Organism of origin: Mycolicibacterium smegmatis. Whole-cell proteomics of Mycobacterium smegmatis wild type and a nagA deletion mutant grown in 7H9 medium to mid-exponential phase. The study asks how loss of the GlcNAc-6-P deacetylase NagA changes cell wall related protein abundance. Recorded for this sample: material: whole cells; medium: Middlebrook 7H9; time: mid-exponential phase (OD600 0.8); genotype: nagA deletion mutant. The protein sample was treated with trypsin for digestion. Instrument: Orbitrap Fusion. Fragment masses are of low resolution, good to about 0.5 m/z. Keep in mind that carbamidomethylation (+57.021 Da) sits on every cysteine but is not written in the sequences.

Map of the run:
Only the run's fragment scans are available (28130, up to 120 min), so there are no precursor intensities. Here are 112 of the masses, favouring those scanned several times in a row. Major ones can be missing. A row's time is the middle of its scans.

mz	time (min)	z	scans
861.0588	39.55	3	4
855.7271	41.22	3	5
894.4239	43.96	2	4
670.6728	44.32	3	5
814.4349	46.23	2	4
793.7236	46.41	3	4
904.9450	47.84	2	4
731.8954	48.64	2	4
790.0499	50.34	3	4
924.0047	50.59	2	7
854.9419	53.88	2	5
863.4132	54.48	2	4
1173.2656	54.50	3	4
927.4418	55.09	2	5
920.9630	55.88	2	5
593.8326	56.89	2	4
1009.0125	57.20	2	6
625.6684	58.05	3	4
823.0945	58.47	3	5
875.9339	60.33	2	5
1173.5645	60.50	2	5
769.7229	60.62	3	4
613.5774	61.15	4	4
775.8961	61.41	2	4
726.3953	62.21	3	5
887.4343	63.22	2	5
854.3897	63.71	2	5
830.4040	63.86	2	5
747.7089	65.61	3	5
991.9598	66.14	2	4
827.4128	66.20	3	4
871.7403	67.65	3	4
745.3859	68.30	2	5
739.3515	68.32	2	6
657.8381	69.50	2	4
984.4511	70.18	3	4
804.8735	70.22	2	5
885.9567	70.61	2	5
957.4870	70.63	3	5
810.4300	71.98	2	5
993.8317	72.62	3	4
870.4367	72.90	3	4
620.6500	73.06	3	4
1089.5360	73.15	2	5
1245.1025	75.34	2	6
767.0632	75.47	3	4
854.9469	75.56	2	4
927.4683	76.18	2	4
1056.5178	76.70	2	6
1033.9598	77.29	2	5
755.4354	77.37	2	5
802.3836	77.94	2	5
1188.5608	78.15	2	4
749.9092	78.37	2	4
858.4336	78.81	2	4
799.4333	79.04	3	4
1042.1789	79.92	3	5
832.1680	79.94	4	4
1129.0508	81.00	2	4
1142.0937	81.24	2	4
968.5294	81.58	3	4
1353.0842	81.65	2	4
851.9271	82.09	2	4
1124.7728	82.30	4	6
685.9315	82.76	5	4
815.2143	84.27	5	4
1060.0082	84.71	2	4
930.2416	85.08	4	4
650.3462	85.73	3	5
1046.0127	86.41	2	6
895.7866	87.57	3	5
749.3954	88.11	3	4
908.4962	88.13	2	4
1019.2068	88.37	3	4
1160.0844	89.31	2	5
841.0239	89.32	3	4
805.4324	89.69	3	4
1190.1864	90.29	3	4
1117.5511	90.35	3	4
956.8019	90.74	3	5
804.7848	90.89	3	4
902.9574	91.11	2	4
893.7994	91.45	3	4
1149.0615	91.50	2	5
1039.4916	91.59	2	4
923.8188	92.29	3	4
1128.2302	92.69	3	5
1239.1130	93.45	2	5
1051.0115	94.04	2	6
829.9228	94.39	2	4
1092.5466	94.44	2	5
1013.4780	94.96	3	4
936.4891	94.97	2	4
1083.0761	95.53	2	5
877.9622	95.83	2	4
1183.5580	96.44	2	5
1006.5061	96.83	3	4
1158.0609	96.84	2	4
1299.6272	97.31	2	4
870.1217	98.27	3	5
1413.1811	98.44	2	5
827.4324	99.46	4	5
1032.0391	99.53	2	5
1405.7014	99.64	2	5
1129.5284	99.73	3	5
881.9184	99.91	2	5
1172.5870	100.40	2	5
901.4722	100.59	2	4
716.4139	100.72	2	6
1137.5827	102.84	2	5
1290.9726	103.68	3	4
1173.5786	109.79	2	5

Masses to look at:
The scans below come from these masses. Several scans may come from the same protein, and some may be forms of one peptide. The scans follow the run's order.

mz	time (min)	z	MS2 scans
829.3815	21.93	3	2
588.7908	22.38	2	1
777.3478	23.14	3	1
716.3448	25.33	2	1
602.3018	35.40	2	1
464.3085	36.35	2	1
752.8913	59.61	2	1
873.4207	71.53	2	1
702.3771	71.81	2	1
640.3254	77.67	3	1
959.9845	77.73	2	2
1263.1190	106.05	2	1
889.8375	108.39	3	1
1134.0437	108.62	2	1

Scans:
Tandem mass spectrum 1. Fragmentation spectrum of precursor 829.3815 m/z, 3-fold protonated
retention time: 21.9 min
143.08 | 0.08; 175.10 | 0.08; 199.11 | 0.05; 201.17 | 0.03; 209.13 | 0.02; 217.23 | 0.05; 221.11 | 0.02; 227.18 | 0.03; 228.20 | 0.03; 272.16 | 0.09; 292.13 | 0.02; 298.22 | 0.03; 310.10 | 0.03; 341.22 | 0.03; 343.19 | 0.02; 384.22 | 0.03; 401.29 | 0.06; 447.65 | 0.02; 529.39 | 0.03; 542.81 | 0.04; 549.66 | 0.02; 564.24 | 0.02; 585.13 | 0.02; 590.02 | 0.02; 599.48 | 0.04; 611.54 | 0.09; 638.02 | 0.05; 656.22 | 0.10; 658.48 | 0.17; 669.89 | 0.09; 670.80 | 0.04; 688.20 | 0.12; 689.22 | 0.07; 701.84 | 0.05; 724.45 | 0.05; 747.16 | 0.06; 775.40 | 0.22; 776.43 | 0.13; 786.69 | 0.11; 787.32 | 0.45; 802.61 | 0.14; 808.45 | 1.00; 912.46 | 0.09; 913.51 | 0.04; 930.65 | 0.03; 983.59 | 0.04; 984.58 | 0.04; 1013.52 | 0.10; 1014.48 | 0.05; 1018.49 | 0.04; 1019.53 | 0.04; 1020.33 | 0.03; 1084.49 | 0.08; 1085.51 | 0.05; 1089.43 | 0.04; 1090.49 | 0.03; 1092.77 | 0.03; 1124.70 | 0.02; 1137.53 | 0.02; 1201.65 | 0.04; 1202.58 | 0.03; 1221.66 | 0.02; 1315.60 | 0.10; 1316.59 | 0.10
Possible identities:
1. RVAGSM[Oxidation]VASGDM[Oxidation]AHATHPNYPER - 90%
Annotation:
175.10	y1
201.17	y3++
228.20	a2
401.29	y3
542.81	y9++
564.24	y4
611.54	y10++
775.40	y6
776.43	y6 isotope
912.46	y7
913.51	y7 isotope
1013.52	y8
1014.48	y8 isotope
1084.49	y9
1085.51	y9 isotope
1221.66	y10

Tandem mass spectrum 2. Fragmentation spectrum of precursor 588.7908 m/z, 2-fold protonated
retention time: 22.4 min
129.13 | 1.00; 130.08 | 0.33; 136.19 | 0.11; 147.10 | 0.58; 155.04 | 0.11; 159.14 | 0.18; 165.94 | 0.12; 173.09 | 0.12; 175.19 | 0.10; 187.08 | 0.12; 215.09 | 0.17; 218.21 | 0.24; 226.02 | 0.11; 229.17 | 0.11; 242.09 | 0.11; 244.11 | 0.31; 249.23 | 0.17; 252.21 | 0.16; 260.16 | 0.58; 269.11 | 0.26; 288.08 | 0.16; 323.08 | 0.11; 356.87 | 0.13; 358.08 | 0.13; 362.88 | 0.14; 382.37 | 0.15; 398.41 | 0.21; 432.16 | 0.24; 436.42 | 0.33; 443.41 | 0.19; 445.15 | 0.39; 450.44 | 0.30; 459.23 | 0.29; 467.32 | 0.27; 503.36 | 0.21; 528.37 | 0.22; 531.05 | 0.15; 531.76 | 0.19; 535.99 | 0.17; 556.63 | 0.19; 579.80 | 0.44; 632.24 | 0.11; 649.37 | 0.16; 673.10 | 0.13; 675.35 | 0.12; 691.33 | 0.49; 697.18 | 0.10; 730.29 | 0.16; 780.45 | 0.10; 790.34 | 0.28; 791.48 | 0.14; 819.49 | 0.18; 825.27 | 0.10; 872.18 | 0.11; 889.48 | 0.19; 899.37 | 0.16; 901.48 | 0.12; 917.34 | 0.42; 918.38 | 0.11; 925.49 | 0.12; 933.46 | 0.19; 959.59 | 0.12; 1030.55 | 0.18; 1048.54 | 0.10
Possible identities:
1. SSIVDVENGEK - 99%
Annotation:
129.13	y1-H2O
147.10	y1 or a2
175.19	b2
260.16	a3
288.08	b3
445.15	y8++
579.80	p-H2O++
675.35	y6
730.29	b7
790.34	y7
791.48	y7 isotope
889.48	y8
901.48	b9
1030.55	b10

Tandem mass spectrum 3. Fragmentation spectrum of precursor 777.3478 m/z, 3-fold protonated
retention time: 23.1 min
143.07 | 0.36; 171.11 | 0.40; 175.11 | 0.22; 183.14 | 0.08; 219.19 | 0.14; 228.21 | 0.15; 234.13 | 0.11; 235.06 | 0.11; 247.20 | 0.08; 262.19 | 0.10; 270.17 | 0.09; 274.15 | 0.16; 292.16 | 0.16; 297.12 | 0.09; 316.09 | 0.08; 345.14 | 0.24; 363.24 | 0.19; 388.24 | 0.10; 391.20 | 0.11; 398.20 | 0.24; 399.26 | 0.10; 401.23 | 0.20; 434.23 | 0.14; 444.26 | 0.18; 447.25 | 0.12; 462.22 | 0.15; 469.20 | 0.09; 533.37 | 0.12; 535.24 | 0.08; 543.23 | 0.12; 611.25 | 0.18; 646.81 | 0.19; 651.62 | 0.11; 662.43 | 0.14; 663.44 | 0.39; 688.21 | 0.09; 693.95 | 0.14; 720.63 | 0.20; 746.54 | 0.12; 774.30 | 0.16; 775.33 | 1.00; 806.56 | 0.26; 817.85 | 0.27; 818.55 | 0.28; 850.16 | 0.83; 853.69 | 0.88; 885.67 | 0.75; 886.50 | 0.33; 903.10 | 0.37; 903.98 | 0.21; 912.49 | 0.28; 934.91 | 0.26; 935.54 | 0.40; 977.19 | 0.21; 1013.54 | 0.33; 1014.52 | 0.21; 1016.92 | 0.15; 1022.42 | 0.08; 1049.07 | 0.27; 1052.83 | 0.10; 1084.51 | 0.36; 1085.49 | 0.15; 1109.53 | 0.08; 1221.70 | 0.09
Compared with scan 1, this peptide measures about 156.10 Da lighter. Recurring here: scan 1's y1, y3, y6, y7, y8, y9, y10 and y10++.
Possible identities:
1. VAGSM[Oxidation]VASGDM[Oxidation]AHATHPNYPER - 99%
Annotation:
143.07	a2
171.11	b2
175.11	y1
228.21	b3
297.12	b4-H2O
388.24	y6++
401.23	y3
434.23	a5
444.26	b5-H2O
462.22	b5
543.23	b6-H2O
611.25	y10++
646.81	y11++
720.63	y12++ or y20+++
775.33	y6
806.56	y14++
817.85	b17-H2O++
850.16	y15++
885.67	y16++
912.49	y7
934.91	y17++
1013.54	y8
1014.52	y8 isotope
1084.51	y9
1085.49	y9 isotope
1109.53	b12
1221.70	y10

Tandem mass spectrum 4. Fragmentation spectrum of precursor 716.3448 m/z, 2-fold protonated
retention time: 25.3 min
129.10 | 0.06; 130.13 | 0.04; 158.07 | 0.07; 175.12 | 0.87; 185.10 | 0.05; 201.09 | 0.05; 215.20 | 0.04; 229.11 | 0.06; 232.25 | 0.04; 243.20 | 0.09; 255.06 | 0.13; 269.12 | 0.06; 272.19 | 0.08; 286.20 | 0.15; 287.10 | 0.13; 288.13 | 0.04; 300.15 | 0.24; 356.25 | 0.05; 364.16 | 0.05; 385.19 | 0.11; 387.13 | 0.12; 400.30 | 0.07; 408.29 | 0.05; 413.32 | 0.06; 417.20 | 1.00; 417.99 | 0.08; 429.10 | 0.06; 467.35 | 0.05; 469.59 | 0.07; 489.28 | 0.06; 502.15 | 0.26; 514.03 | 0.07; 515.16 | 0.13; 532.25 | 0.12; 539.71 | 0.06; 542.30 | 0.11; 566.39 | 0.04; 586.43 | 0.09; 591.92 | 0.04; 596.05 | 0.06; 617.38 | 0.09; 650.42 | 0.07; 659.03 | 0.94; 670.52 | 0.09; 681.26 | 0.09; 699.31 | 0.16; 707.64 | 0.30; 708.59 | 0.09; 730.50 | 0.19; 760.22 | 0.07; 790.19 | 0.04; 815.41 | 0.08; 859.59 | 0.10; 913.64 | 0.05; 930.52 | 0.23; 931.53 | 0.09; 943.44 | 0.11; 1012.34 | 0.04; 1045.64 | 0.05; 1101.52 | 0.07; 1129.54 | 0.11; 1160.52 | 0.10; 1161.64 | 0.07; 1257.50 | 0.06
Possible identities:
1. DRDDAELQSVQR - 99%
Annotation:
158.07	y1-NH3
175.12	y1
255.06	b2-NH3
272.19	b2
286.20	y2-NH3
385.19	y3-NH3
387.13	b3
489.28	y4
502.15	b4
617.38	y5
659.03	y11++
707.64	p-H2O++
730.50	y6
815.41	b7
859.59	y7
930.52	y8
931.53	y8 isotope
943.44	b8
1045.64	y9
1101.52	a10
1129.54	b10
1160.52	y10
1161.64	y10 isotope
1257.50	b11

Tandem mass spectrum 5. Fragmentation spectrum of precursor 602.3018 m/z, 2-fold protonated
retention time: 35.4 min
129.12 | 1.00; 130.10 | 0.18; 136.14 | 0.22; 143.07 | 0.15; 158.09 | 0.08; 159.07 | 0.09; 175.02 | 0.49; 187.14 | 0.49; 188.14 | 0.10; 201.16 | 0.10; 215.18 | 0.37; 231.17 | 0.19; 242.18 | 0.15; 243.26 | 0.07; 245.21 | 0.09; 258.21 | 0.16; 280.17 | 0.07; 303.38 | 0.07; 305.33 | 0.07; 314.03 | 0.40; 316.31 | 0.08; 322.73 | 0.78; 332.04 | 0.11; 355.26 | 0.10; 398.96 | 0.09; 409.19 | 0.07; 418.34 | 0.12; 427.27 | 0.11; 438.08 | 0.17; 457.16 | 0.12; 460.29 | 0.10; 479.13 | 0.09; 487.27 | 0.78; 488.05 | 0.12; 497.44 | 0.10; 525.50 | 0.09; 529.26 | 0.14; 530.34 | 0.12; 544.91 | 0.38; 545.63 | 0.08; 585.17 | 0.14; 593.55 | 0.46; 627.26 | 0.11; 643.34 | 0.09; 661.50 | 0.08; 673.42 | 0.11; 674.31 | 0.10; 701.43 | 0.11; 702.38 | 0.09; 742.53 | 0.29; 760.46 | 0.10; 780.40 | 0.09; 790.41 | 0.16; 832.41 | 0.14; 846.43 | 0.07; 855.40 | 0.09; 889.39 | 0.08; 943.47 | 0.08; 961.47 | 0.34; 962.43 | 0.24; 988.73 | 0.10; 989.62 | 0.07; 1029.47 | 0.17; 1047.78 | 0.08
Possible identities:
1. LADGSTQIDQR - 75%
Annotation:
158.09	y1-NH3
175.02	y1
303.38	y2
418.34	y3
593.55	p-H2O++
673.42	b7
760.46	y6
1029.47	b10

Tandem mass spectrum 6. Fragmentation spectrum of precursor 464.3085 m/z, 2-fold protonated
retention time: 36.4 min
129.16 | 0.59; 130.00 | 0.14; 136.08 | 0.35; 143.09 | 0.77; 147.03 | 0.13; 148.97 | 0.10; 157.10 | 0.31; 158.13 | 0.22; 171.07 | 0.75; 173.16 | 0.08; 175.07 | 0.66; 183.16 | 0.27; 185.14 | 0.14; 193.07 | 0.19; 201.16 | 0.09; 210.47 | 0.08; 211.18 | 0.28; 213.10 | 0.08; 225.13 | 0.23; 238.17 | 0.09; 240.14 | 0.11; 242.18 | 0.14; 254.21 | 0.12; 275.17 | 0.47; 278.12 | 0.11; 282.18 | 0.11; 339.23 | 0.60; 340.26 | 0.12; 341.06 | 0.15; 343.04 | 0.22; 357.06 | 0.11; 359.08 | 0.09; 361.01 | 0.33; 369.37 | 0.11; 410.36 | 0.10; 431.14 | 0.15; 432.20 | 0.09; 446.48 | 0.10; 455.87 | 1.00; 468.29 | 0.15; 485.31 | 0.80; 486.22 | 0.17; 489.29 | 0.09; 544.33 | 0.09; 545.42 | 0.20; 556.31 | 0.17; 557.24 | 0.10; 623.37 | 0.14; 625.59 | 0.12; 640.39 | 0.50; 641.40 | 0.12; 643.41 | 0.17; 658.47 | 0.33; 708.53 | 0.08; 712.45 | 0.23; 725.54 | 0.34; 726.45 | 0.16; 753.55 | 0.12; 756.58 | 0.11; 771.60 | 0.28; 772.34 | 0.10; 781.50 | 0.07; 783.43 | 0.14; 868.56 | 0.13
Possible identities:
1. RLLLSGIR - 80%
2. RISIAVLR - 10%
Different peptides fit this precursor.
Annotation, assuming the first:
129.16	a1
157.10	y1-H2O
175.07	y1
242.18	a2
545.42	y5
623.37	b6-NH3
640.39	b6
641.40	b6 isotope
658.47	y6
753.55	b7
771.60	y7

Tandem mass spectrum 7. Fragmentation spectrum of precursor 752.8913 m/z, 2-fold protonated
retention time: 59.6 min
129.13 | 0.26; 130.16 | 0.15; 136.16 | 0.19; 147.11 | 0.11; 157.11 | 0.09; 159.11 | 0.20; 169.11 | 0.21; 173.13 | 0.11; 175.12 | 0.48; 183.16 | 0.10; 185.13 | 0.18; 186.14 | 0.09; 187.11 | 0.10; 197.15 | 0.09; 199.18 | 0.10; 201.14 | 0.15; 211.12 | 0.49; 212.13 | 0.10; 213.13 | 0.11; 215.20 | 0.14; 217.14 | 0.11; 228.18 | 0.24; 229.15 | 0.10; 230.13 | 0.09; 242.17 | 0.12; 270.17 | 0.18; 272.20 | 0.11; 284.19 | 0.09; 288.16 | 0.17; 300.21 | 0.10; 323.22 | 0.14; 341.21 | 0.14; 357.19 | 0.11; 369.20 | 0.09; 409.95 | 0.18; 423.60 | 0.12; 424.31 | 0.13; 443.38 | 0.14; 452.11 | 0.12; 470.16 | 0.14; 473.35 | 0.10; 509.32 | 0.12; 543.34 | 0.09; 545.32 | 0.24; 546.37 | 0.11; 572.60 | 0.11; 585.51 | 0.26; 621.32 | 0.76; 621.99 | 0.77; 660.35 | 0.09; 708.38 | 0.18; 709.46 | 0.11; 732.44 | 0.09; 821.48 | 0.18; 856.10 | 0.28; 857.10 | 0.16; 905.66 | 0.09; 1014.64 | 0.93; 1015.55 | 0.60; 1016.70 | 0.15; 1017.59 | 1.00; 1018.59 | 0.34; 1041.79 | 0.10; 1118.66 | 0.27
Possible identities:
1. EGTVTPVLSNFNAR - 99%
Annotation:
157.11	y1-H2O
159.11	a2
169.11	b2-H2O
175.12	y1
187.11	b2
228.18	y2-H2O
270.17	b3-H2O
288.16	b3
369.20	b4-H2O
470.16	b5-H2O
509.32	y9++
621.32	y5
708.38	y6
821.48	y7
1017.59	y9
1018.59	y9 isotope
1118.66	y10

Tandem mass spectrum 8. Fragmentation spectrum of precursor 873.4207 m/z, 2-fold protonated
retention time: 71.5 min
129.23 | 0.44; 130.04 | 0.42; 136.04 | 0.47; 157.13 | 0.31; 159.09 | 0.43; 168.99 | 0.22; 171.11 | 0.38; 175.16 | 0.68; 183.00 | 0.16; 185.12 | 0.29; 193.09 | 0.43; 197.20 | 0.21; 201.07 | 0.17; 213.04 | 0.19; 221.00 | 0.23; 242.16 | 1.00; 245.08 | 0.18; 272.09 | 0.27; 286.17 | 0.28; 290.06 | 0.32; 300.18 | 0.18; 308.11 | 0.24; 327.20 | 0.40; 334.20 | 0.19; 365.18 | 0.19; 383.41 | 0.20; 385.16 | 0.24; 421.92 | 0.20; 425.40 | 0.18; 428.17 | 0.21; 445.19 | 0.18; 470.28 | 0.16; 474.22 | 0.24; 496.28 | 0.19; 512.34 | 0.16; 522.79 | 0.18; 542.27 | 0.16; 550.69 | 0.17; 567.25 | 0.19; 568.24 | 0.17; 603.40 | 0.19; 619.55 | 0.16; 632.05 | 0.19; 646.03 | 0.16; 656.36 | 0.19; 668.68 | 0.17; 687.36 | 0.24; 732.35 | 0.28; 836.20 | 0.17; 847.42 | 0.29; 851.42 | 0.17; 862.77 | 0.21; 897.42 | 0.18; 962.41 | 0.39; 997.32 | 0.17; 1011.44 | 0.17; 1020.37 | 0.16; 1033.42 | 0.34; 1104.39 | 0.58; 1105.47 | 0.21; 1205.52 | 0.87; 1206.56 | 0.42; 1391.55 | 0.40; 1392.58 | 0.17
Possible identities:
1. LGAIWTAADDEEEAVR - 99%
Annotation:
157.13	y1-H2O
159.09	immonium W
171.11	b2
175.16	y1
242.16	b3
327.20	y3-H2O or a4
474.22	y4
603.40	y5 or y11++
732.35	y6
847.42	y7
962.41	y8
1033.42	y9
1104.39	y10
1105.47	y10 isotope
1205.52	y11
1206.56	y11 isotope
1391.55	y12
1392.58	y12 isotope

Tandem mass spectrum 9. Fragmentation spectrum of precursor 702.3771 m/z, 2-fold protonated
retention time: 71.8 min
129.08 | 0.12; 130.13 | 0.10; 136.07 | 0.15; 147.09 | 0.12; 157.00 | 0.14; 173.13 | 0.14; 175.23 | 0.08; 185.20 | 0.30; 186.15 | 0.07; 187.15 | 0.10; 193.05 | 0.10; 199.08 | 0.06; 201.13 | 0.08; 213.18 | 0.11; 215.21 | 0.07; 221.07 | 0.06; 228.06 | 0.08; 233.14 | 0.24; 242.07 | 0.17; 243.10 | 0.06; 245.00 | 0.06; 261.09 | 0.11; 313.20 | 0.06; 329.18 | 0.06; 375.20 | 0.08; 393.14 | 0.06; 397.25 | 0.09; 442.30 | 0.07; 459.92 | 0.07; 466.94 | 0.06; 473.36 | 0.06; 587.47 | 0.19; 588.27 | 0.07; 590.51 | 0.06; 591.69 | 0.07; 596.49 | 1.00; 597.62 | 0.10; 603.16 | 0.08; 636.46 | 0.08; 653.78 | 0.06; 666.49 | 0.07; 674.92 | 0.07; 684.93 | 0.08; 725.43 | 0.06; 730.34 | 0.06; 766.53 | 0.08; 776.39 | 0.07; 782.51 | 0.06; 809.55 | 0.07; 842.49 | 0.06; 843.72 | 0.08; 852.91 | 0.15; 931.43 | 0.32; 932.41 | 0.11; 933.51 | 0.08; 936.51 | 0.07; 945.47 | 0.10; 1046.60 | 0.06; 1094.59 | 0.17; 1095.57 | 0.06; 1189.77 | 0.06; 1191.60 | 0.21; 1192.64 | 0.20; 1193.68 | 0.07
Possible identities:
1. VLPYSNFWHIK - 99%
Annotation:
129.08	y1-H2O
136.07	immonium Y
147.09	y1
185.20	a2
213.18	b2
397.25	y3
473.36	b4
587.47	y9-H2O++
596.49	y9++
730.34	y5
931.43	y7
932.41	y7 isotope
1094.59	y8
1095.57	y8 isotope
1191.60	y9
1192.64	y9 isotope

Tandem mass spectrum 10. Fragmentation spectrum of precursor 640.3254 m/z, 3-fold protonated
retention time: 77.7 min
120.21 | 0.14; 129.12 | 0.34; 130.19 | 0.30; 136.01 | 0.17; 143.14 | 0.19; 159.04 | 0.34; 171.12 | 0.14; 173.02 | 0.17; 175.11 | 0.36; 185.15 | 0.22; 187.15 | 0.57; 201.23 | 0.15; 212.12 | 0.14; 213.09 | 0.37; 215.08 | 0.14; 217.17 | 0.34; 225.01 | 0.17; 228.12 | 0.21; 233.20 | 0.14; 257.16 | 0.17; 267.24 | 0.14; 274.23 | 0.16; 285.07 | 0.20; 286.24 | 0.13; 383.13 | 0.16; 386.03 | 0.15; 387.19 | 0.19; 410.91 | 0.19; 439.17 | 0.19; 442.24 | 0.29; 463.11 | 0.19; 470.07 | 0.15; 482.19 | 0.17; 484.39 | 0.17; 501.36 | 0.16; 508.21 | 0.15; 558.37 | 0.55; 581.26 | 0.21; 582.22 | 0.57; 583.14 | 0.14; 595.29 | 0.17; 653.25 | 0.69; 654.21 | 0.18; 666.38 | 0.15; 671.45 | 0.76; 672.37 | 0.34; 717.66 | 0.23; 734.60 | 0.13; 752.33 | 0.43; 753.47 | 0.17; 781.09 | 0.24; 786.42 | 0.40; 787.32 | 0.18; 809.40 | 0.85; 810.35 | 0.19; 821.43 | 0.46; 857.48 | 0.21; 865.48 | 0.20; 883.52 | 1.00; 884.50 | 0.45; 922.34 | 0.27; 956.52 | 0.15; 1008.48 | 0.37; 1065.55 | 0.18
Possible identities:
1. DVDHDAVGLNPDLGNLVR - 99%
Annotation:
175.11	y1
187.15	a2
215.08	b2
257.16	y2-NH3
274.23	y2
387.19	y3
439.17	a4
442.24	y8++
501.36	y4
558.37	y5
582.22	b5
583.14	b5 isotope
653.25	b6
654.21	b6 isotope
671.45	y6
672.37	y6 isotope
752.33	b7
753.47	b7 isotope
786.42	y7
787.32	y7 isotope
809.40	b8
810.35	b8 isotope
865.48	y8-H2O
883.52	y8
884.50	y8 isotope
922.34	b9

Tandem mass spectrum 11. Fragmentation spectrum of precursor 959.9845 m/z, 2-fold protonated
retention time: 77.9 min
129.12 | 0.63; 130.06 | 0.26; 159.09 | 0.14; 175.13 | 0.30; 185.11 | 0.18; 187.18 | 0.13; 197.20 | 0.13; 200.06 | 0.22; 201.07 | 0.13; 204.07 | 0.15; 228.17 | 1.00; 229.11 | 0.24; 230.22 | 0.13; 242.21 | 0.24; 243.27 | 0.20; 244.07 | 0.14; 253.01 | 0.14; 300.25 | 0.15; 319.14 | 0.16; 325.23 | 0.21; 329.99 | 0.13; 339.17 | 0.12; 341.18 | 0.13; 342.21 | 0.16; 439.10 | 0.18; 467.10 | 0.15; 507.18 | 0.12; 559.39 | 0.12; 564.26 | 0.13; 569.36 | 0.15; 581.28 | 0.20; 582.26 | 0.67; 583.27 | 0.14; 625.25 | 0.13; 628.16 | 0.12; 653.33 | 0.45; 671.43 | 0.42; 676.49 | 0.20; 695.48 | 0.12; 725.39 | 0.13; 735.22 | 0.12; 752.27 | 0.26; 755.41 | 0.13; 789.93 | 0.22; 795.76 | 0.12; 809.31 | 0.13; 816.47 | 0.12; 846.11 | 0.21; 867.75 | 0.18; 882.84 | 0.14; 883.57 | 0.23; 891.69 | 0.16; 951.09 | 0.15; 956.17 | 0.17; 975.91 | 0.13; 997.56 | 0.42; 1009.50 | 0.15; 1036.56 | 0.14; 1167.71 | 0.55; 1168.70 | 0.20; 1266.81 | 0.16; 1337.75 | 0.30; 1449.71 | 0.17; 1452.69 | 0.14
Same neutral mass as scan 10, at another charge and at about the same time. Recurring here: that scan's b5, b6, b7, b8, y1, y6 and y8.
Possible identities:
1. DVDHDAVGLNPDLGNLVR - 99%
Annotation:
175.13	y1
187.18	a2
197.20	b2-H2O
467.10	b4
564.26	b5-H2O
582.26	b5
583.27	b5 isotope
625.25	a6
653.33	b6
671.43	y6
752.27	b7
809.31	b8
883.57	y8
951.09	p-H2O++
997.56	y9
1036.56	b10
1167.71	y11
1168.70	y11 isotope
1266.81	y12
1337.75	y13
1452.69	y14

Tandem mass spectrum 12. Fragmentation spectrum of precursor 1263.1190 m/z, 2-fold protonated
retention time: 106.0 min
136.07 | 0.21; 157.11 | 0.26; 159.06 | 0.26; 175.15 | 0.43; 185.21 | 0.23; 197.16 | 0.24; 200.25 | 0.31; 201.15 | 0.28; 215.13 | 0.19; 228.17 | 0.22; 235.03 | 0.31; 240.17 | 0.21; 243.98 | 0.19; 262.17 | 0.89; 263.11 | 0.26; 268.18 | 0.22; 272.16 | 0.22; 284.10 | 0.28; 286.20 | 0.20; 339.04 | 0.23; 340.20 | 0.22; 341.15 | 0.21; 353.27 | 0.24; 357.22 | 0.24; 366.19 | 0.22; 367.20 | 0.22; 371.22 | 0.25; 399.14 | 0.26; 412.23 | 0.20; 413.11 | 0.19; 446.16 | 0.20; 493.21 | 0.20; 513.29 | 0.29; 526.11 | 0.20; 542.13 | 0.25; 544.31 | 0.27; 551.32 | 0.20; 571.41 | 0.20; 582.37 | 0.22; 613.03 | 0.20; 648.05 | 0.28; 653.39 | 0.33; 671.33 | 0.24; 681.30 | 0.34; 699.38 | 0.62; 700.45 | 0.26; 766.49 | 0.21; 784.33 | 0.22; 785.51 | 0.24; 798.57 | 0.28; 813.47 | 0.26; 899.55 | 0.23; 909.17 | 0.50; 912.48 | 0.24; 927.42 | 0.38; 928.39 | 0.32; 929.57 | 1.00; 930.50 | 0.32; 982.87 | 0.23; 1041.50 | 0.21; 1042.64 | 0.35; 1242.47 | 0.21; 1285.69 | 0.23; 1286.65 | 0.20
Possible identities:
1. ELGFDHIDPTDAWVPLAALSDSR - 90%
Annotation:
157.11	y1-H2O
159.06	immonium W
175.15	y1
215.13	a2
262.17	y2
272.16	a3
544.31	b5-H2O
671.33	a6
681.30	b6-H2O
699.38	b6
700.45	b6 isotope
784.33	a7
899.55	a8
912.48	y9-NH3
927.42	b8
929.57	y9
930.50	y9 isotope
1285.69	y12
1286.65	y12 isotope

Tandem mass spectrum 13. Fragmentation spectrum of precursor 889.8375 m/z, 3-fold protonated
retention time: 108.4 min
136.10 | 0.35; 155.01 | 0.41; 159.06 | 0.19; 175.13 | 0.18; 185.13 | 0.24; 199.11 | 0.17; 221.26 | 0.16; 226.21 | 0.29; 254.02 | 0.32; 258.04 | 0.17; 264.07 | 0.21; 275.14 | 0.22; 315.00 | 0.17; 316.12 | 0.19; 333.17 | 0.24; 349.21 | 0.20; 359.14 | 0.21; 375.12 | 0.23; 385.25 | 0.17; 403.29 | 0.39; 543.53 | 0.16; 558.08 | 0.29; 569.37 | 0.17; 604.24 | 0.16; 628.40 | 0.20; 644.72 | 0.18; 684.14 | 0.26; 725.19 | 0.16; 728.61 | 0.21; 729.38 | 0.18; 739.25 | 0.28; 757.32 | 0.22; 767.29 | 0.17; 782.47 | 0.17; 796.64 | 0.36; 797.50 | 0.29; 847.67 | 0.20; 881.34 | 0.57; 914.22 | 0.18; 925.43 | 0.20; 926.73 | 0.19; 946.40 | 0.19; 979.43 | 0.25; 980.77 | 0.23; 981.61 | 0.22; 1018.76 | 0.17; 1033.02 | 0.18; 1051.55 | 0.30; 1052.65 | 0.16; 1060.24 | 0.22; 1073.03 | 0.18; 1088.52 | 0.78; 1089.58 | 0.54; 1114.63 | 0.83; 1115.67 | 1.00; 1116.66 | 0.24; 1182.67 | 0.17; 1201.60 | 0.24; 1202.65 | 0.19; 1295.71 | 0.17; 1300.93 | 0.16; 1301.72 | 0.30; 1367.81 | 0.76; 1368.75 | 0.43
Possible identities:
1. RLDALGIGYEIVPGVPAFAAVAAALGR - 90%
Annotation:
136.10	immonium Y
175.13	y1
385.25	b3
558.08	y6 or y12++
569.37	b5
739.25	b7
796.64	b8
946.40	y10
1088.52	b10
1089.58	b10 isotope
1114.63	y12
1201.60	b11
1202.65	b11 isotope
1367.81	y15
1368.75	y15 isotope

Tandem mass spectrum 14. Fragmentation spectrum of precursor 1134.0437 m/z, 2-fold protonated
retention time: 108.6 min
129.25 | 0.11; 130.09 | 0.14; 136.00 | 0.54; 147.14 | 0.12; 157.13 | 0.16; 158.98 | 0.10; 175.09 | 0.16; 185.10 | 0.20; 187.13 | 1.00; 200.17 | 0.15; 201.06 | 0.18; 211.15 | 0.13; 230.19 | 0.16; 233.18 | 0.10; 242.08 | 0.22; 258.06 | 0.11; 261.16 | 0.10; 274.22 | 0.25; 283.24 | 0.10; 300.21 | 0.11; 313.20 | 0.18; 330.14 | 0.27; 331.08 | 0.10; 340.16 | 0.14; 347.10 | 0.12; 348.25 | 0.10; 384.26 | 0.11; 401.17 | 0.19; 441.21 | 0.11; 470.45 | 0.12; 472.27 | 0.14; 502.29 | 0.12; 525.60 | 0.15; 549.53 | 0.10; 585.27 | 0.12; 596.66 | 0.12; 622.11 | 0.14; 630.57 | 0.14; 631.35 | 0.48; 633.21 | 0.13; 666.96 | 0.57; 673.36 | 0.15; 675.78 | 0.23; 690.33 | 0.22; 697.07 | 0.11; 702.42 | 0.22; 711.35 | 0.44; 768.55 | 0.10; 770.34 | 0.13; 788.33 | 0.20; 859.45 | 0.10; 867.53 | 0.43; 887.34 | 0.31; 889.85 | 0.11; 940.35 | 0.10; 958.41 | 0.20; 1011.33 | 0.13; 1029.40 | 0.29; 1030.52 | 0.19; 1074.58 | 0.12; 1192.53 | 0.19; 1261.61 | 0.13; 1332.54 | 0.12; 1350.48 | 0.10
Possible identities:
1. EFMGAHDVAAYSAALQAFLSPA - 99%
Annotation:
136.00	immonium Y
187.13	y2
274.22	y3
631.35	b12-H2O++
666.96	b13-H2O++
673.36	b6
711.35	b14++
770.34	b7-H2O
788.33	b7
859.45	a8
867.53	b17++
887.34	b8
940.35	b9-H2O
958.41	b9
1029.40	b10
1030.52	b10 isotope
1192.53	b11
1261.61	b12-H2O
1332.54	b13-H2O
1350.48	b13

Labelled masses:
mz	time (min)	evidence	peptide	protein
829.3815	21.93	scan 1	RVAGSM[Oxidation]VASGDM[Oxidation]AHATHPNYPER	apeB
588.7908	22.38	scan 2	SSIVDVENGEK	AP endonuclease, family protein 2 (A0R760)
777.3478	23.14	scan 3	VAGSM[Oxidation]VASGDM[Oxidation]AHATHPNYPER	apeB
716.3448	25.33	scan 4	DRDDAELQSVQR	Zinc finger CGNR domain-containing protein (A0QSM5)
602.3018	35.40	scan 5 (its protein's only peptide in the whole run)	LADGSTQIDQR (uncertain)	mmpL, if the peptide is right (rests on one peptide)
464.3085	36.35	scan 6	RLLLSGIR (uncertain)	pheT, if the peptide is right
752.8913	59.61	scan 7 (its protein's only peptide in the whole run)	EGTVTPVLSNFNAR	FHA domain containing protein (I7G8C2) (rests on one peptide)
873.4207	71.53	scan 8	LGAIWTAADDEEEAVR	Zinc finger CGNR domain-containing protein (A0QSM5)
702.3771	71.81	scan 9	VLPYSNFWHIK	AP endonuclease, family protein 2 (A0R760)
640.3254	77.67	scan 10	DVDHDAVGLNPDLGNLVR	AP endonuclease, family protein 2 (A0R760)
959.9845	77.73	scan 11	DVDHDAVGLNPDLGNLVR	AP endonuclease, family protein 2 (A0R760)
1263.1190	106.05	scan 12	ELGFDHIDPTDAWVPLAALSDSR	AP endonuclease, family protein 2 (A0R760)
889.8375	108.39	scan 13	RLDALGIGYEIVPGVPAFAAVAAALGR	cobM
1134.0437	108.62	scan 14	EFMGAHDVAAYSAALQAFLSPA	apeB

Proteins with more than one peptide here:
- Scans 1, 3 and 14: 3 peptides of Probable M18 family aminopeptidase 2 (apeB, I7FLC6). These scans cover residues 292-314 and 400-421 of its 421 residues.
- Scans 2, 9, 10, 11 and 12: 4 peptides of AP endonuclease, family protein 2 (MSMEG_6790, A0R760). These scans cover residues 43-65, 88-98, 192-209 and 224-234 of its 306 residues.
- Scans 4 and 8: 2 peptides of Zinc finger CGNR domain-containing protein (MSMEG_1531, A0QSM5). These scans cover residues 51-62 and 67-82 of its 186 residues.